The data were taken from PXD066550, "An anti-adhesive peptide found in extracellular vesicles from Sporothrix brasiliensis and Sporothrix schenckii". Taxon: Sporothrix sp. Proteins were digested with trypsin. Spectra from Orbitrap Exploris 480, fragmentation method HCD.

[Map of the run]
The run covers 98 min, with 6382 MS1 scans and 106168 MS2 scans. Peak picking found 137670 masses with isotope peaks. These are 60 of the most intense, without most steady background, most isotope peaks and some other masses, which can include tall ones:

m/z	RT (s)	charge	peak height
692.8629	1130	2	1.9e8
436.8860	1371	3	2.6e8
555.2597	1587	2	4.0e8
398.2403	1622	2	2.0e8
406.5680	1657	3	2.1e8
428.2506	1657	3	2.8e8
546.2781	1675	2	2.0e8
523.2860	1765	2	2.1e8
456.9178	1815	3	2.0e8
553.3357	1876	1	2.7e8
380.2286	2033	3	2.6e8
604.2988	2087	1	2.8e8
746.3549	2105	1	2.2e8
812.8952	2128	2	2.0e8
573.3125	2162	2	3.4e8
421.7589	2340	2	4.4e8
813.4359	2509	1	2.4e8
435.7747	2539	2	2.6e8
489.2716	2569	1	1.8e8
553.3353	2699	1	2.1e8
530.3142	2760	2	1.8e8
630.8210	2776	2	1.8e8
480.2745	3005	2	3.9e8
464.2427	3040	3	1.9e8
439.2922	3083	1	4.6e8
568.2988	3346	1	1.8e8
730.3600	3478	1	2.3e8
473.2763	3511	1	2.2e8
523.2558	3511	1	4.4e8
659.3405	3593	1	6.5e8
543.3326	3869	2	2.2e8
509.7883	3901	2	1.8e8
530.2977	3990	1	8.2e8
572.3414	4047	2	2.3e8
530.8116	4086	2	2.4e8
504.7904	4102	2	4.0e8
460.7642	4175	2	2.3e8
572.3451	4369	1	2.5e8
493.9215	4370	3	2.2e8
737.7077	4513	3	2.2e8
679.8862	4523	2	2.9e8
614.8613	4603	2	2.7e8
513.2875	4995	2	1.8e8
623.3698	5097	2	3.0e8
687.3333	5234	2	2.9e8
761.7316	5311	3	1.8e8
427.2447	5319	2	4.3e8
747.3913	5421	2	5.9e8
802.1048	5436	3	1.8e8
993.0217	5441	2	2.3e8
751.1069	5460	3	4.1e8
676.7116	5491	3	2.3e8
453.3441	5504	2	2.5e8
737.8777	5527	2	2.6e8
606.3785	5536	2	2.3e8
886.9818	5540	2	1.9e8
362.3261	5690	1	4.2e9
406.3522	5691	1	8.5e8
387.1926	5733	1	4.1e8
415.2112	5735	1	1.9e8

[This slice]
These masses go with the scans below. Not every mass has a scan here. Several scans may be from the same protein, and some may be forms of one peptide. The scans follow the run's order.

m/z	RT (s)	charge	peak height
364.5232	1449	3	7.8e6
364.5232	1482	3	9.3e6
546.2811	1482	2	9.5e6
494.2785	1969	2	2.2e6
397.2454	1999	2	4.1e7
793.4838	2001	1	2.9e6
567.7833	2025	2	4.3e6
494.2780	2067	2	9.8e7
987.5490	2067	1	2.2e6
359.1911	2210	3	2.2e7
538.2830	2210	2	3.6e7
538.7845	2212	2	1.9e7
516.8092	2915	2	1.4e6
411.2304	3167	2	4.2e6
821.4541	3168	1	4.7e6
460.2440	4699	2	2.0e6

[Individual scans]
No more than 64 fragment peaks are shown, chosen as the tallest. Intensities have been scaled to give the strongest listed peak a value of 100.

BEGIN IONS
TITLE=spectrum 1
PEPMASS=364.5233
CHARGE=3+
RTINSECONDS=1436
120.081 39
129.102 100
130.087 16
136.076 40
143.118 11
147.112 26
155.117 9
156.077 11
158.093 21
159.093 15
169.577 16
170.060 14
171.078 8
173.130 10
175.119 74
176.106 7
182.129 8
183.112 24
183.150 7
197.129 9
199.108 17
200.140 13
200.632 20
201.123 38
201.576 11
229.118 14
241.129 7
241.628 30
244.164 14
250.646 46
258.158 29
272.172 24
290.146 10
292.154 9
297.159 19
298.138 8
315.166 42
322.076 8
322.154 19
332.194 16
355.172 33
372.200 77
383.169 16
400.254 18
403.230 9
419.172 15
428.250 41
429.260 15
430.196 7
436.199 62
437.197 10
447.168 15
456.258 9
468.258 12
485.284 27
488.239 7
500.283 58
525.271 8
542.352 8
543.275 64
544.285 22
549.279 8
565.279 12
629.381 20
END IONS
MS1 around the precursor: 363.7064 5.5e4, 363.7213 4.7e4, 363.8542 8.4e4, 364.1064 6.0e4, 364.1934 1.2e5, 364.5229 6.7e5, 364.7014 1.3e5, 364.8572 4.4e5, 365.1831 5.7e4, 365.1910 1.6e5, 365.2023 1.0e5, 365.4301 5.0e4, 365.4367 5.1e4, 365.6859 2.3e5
Peptide matches:
  KADIDLNM[+15.9949]R [confident, 99%]
Explained peaks:
y1-NH3	158.093
y1	175.119
b2-H2O	182.129
b2-NH3	183.112
b2	200.140
y2-CH4SO	258.158
b3-H2O	297.159
b3-NH3	298.138
b3	315.166
y2	322.154
y3-CH4SO	372.200
a4	400.254
y3-NH3	419.172
b4	428.250
y3	436.199
y4-CH4SO	485.284
b5-H2O	525.271
b5	543.275
y4	549.279

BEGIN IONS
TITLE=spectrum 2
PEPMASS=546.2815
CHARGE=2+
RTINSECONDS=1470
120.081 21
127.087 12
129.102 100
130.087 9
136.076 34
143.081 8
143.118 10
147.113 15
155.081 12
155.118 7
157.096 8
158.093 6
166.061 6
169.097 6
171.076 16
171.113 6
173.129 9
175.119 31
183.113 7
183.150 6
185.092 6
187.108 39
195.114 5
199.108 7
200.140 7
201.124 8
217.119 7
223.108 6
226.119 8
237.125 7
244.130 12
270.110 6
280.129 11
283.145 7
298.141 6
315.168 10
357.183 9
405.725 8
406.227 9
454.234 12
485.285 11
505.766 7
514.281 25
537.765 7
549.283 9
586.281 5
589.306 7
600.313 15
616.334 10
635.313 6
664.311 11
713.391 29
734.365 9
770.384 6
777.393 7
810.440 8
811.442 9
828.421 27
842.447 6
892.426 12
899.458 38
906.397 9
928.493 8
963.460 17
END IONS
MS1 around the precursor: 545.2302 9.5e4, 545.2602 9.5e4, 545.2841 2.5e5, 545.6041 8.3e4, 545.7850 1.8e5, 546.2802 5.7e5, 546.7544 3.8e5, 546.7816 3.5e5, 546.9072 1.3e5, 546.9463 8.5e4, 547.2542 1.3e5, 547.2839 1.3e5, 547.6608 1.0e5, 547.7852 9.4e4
The same neutral mass as scan 1, in a different charge state. Recurring here: that scan's b2, b3, y1 and y4.
Peptide matches:
  KADIDLNM[+15.9949]R [confident, 99%]
Explained peaks:
y1-NH3	158.093
y1	175.119
b2-NH3	183.113
b2	200.140
b3-NH3	298.141
b3	315.168
y4-CH4SO	485.285
prec-CH4SO^2	514.281
prec-NH3^2	537.765
y4	549.283
y5-CH4SO	600.313
y5	664.311
y6	777.393
y7-CH4SO	828.421
y7	892.426
y8-CH4SO	899.458
y8	963.460

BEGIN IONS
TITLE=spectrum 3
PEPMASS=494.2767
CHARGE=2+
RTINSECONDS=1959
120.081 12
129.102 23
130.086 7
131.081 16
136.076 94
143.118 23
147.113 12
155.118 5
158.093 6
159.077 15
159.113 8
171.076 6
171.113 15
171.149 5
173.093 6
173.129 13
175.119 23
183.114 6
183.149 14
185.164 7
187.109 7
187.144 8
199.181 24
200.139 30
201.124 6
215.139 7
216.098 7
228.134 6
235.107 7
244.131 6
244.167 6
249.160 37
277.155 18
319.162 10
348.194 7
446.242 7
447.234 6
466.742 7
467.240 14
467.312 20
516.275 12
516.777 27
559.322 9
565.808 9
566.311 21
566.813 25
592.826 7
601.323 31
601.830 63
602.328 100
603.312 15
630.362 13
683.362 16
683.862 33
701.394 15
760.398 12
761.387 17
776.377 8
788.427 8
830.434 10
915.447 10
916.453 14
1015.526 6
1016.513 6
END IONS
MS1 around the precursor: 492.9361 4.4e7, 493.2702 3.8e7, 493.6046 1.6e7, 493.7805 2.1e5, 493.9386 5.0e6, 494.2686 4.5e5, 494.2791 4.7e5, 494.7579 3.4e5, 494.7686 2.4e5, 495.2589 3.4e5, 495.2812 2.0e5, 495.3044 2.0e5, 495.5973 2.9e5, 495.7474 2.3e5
Peptide matches:
  LLNTNIDGK [fairly confident, 90%]
Explained peaks:
y1-H2O	129.102
y1-NH3	130.086
y1	147.113
y2-NH3	187.109
a2	199.181
y3	319.162
y7	761.387

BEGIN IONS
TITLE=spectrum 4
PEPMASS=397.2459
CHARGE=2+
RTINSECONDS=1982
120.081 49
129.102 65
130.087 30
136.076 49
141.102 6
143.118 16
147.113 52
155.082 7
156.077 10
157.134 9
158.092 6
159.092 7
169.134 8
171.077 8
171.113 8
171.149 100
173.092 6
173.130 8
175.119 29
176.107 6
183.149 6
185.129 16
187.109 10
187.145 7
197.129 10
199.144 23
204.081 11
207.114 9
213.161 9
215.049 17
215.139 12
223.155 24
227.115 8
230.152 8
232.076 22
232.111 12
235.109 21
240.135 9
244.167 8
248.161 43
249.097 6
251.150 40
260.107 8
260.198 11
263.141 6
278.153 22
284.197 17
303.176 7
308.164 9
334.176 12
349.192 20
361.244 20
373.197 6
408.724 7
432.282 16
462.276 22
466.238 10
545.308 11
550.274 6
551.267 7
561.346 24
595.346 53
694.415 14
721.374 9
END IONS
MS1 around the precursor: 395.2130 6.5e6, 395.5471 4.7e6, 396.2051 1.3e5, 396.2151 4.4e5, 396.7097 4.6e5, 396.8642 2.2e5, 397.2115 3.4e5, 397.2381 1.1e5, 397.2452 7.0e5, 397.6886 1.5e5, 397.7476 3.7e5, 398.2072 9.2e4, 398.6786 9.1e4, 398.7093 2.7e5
Peptide matches:
  VVYALTK [confident, 98%]
Explained peaks:
y1-H2O	129.102
y1-NH3	130.087
imm. Y	136.076
y1	147.113
a2	171.149
b2	199.144
y2-H2O	230.152
y2	248.161
internal VYA	334.176
y3	361.244
y4	432.282
y5	595.346
y6	694.415

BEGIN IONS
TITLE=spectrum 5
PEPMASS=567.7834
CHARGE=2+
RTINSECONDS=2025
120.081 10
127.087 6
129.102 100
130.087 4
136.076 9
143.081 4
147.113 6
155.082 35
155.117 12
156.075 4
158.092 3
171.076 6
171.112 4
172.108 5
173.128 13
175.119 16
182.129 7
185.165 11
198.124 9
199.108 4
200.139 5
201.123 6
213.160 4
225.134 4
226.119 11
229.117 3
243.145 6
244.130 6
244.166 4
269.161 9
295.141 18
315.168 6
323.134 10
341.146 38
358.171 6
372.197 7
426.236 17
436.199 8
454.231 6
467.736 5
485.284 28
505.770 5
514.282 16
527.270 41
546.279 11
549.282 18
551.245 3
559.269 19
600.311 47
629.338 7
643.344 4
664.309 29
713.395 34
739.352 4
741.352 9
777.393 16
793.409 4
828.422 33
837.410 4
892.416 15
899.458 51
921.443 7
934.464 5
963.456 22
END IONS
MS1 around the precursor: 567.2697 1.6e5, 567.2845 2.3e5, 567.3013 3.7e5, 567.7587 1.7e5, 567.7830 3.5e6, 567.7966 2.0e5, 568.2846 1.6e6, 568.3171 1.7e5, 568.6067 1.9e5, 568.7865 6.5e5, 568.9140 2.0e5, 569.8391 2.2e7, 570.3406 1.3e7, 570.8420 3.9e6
Relative to scan 2, this peptide measures about 43.00 Da heavier. Shared peaks include scan 2's y1, y4, y5, y6, y7 and y8. Shifted by that mass: scan 2's b2 to 243.145, b3 to 358.171.
Peptide matches:
  [+43.0058]-KADIDLNM[+15.9949]R [fairly confident, 90%]
Explained peaks:
y1-NH3	158.092
b1	172.108
y1	175.119
b2-H2O	225.134
b2-NH3	226.119
b2	243.145
b3-NH3	341.146
b3	358.171
y3-CH4SO	372.197
y3	436.199
b4-NH3	454.231
y4-CH4SO	485.284
y4	549.282
prec-NH3^2	559.269
y5-CH4SO	600.311
y5	664.309
y6-CH4SO	713.395
y6	777.393
y7-CH4SO	828.422
y7	892.416
y8-CH4SO	899.458
y8	963.456

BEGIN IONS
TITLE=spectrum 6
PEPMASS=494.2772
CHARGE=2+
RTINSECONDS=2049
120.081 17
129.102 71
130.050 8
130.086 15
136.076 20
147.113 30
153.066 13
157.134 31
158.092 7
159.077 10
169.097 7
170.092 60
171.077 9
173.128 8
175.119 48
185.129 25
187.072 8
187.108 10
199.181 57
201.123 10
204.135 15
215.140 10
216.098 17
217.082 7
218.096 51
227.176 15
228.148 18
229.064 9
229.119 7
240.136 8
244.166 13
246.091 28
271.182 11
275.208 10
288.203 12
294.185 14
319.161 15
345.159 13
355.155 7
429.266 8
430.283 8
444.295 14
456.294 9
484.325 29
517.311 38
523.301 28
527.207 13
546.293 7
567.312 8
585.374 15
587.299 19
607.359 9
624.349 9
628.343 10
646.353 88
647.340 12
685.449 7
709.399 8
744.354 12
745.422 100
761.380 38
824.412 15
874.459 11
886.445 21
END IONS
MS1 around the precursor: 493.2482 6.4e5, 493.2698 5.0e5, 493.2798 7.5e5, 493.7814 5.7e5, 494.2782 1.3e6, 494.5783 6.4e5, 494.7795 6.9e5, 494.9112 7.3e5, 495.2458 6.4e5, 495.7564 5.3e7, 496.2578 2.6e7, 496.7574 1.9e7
The same precursor as scan 3. Recurring here: that scan's y1, y3 and y7.
Peptide matches:
  LLNTNIDGK [confident, 99%]
Explained peaks:
y1-H2O	129.102
y1-NH3	130.086
y1	147.113
y2-NH3	187.108
a2	199.181
y2	204.135
b2	227.176
y3	319.161
y5	546.293
y6	647.340
y7-NH3	744.354
y7	761.380
b8-NH3	824.412
y8	874.459

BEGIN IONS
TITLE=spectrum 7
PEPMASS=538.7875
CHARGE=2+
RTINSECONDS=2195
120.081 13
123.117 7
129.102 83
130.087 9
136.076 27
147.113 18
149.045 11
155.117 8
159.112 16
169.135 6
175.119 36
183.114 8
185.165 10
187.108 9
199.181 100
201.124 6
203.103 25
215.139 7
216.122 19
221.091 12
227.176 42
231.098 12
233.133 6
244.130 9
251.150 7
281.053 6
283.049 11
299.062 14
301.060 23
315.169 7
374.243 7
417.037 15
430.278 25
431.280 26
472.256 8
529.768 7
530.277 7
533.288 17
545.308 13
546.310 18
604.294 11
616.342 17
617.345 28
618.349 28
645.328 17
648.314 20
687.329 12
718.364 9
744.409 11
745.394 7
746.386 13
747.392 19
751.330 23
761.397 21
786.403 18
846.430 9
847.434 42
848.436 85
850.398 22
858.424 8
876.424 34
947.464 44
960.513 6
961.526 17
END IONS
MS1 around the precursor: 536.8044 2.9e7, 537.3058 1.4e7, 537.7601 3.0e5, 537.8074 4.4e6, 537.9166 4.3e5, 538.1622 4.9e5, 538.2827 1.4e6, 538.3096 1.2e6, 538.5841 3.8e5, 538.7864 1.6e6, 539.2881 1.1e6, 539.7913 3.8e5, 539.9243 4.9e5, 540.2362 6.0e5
Peptide matches:
  KADIDLNMR via the M+1 peak [fairly confident, 90%]
Explained peaks:
y1	175.119
b2-NH3	183.114
b3	315.169
prec-NH3^2	529.768
y4	533.288
y5	648.314
y6	761.397
y7-H2O	858.424
y7	876.424
y8	947.464

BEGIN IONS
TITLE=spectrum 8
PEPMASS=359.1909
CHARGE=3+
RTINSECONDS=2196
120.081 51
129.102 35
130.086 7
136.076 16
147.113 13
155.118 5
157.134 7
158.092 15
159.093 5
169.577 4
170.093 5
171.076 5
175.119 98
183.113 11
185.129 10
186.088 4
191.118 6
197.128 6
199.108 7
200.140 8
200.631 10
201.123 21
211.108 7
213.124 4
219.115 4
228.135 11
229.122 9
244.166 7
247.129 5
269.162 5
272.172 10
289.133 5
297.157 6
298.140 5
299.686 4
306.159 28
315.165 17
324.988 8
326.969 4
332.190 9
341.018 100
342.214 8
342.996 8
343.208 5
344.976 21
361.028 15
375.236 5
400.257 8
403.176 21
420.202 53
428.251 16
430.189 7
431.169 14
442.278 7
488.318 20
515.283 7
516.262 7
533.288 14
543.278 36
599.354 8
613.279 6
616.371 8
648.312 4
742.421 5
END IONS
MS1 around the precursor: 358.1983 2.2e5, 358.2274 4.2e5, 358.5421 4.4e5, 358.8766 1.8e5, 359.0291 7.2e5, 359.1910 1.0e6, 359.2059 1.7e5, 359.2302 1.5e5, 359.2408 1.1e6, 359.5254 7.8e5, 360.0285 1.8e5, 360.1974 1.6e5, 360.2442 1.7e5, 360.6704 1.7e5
Against scan 1, the neutral mass is about 16.00 Da lighter. Recurring here: that scan's b2, b3, b4, b5 and y1. Moved by the same mass: scan 1's y2 to 306.159, y3 to 420.202, y4 to 533.288.
Peptide matches:
  KADIDLNMR [confident, 99%]
Explained peaks:
y1-NH3	158.092
y1	175.119
b2-NH3	183.113
b2	200.140
y2-NH3	289.133
b3-H2O	297.157
b3-NH3	298.140
y2	306.159
b3	315.165
a4	400.257
y3-NH3	403.176
y3	420.202
b4	428.251
a5	515.283
y4-NH3	516.262
y4	533.288
b5	543.278
y5	648.312

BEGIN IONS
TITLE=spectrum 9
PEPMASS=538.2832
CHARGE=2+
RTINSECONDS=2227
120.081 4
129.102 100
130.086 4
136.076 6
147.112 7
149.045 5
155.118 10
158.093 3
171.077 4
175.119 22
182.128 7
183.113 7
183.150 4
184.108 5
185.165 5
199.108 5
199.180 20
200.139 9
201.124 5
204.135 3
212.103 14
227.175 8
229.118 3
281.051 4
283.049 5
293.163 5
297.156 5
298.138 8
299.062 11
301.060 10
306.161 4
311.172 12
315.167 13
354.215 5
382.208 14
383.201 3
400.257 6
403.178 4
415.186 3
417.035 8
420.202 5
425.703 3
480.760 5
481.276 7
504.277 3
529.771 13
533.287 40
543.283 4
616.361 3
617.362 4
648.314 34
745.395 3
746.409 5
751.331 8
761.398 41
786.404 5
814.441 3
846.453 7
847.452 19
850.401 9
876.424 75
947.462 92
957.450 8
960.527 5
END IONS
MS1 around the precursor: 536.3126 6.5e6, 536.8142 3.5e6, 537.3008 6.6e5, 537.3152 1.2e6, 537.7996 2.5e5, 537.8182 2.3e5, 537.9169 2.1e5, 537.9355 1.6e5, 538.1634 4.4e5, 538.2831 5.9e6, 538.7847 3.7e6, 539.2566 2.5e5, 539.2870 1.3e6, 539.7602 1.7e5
The same neutral mass as scan 8, in a different charge state. The peaks in common include scan 8's b2, b3, b5, y1, y2, y3, y4 and y5.
Peptide matches:
  KADIDLNMR [confident, 99%]
Explained peaks:
y1-NH3	158.093
y1	175.119
b2-H2O	182.128
b2-NH3	183.113
b2	200.139
internal DI-CO	201.124
internal DI	229.118
b3-H2O	297.156
b3-NH3	298.138
y2	306.161
b3	315.167
y3-NH3	403.178
y3	420.202
prec-NH3^2	529.771
y4	533.287
b5	543.283
y5	648.314
y6	761.398
y7	876.424
y8	947.462

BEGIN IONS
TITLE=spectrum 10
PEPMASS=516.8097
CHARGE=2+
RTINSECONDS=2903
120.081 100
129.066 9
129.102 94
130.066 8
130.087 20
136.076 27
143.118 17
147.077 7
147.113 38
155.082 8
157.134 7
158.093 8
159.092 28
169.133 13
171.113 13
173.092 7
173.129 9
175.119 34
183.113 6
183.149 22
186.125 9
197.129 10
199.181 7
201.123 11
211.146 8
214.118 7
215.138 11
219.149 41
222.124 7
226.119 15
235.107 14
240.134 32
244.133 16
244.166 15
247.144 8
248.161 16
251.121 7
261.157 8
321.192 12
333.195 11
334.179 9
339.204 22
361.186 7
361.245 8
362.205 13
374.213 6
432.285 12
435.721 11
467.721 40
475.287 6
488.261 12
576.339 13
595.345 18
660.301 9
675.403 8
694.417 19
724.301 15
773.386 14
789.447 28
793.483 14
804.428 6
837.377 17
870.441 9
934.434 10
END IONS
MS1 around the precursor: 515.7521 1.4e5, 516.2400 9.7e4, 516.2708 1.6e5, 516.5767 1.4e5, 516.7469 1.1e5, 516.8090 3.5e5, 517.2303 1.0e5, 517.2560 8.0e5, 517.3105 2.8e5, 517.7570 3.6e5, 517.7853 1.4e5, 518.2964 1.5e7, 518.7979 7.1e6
Compared with scan 4, this peptide measures about 239.13 Da heavier. Recurring here: that scan's y1, y2, y3, y4, y5 and y6.
Peptide matches:
  [-17.0265]-QKVVYALTK [confident, 99%]
Explained peaks:
y1-H2O	129.102
y1-NH3	130.087
imm. Y	136.076
y1	147.113
b2-H2O	222.124
b2	240.134
y2	248.161
b3-H2O	321.192
internal VYA	334.179
b3	339.204
y3	361.245
internal VVY	362.205
y4	432.285
y5	595.345
y6	694.417
y7	793.483

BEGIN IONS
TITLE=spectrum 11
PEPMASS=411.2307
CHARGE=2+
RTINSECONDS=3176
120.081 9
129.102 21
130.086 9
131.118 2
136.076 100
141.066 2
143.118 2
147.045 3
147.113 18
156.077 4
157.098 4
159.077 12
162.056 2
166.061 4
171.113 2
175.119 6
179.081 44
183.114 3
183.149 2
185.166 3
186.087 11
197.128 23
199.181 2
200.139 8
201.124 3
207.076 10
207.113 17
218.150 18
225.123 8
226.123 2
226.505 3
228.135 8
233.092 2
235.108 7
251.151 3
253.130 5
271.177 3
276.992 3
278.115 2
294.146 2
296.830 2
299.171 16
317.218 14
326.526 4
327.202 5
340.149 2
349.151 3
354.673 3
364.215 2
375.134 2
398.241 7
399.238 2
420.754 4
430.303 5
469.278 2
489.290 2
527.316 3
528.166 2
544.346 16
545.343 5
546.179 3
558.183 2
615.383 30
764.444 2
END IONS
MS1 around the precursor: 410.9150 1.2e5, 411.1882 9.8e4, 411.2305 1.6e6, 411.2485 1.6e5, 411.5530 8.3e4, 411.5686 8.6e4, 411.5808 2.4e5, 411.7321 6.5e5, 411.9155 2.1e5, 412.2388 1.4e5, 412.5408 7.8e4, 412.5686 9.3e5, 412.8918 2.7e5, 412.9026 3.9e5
Peptide matches:
  [+43.0058]-YANIVAK [fairly confident, 85%]
Explained peaks:
y1-H2O	129.102
y1-NH3	130.086
imm. Y	136.076
internal VA-CO	143.118
y1	147.113
internal VA	171.113
a1	179.081
internal AN	186.087
y2-H2O	200.139
y2-NH3	201.124
b1	207.076
y2	218.150
internal NI	228.135
b2	278.115
internal ANI	299.171
y3	317.218
internal NIV	327.202
b3-NH3	375.134
internal ANIV	398.241
y4	430.303
y5-NH3	527.316
y5	544.346
y6	615.383

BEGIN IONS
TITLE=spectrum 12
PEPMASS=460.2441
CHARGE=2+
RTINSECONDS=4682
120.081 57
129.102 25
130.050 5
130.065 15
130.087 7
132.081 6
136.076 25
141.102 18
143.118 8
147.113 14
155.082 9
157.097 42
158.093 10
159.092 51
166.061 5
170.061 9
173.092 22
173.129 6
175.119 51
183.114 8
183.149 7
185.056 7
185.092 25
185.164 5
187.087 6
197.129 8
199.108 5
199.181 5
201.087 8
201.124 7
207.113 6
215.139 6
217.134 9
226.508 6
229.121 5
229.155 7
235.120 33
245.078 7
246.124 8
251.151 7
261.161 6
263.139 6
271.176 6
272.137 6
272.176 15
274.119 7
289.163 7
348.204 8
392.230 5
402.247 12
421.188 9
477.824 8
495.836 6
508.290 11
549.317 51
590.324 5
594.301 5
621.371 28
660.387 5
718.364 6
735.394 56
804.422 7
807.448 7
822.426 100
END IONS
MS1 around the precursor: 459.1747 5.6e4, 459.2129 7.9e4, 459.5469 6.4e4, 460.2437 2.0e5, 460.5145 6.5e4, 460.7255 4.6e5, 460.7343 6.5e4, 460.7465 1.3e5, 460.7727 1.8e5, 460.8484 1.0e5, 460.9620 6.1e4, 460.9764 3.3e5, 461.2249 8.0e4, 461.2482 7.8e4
Peptide matches:
  PSWFLNR [confident, 99%]
Explained peaks:
imm. F	120.081
a2	157.097
y1-NH3	158.093
imm. W	159.092
y1	175.119
b2	185.092
internal SW-CO	246.124
internal FL	261.161
y2-NH3	272.137
internal SW	274.119
y2	289.163
y3	402.247
internal SWF	421.188
y4	549.317
y5-NH3	718.364
y5	735.394
y6-H2O	804.422
y6	822.426

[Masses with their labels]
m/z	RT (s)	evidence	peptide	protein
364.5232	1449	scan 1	KADIDLNM[+15.9949]R	RPS18
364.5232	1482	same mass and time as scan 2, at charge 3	KADIDLNM[+15.9949]R	RPS18
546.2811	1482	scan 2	KADIDLNM[+15.9949]R	RPS18
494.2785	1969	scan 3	LLNTNIDGK	RPS18
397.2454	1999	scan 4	VVYALTK	RPS18
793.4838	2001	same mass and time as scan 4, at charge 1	VVYALTK	RPS18
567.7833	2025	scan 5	[+43.0058]-KADIDLNM[+15.9949]R	RPS18
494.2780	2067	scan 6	LLNTNIDGK	RPS18
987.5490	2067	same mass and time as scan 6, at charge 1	LLNTNIDGK	RPS18
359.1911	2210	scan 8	KADIDLNMR	RPS18
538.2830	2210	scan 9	KADIDLNMR	RPS18
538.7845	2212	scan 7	KADIDLNMR via the M+1 peak	RPS18
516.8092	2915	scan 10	[-17.0265]-QKVVYALTK	RPS18
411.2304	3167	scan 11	[+43.0058]-YANIVAK	RPS18
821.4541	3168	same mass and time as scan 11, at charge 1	[+43.0058]-YANIVAK	RPS18
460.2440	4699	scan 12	PSWFLNR	a variant or close relative of RPS18

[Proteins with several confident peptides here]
- Scans 1, 2, 3, 4, 5, 6, 7, 8, 9, 10, 11 and 12: 6 peptides of Ribosomal 40S subunit protein S18B (RPS18, A0ABP0BFE0, Sporothrix eucalyptigena) or of its close relatives.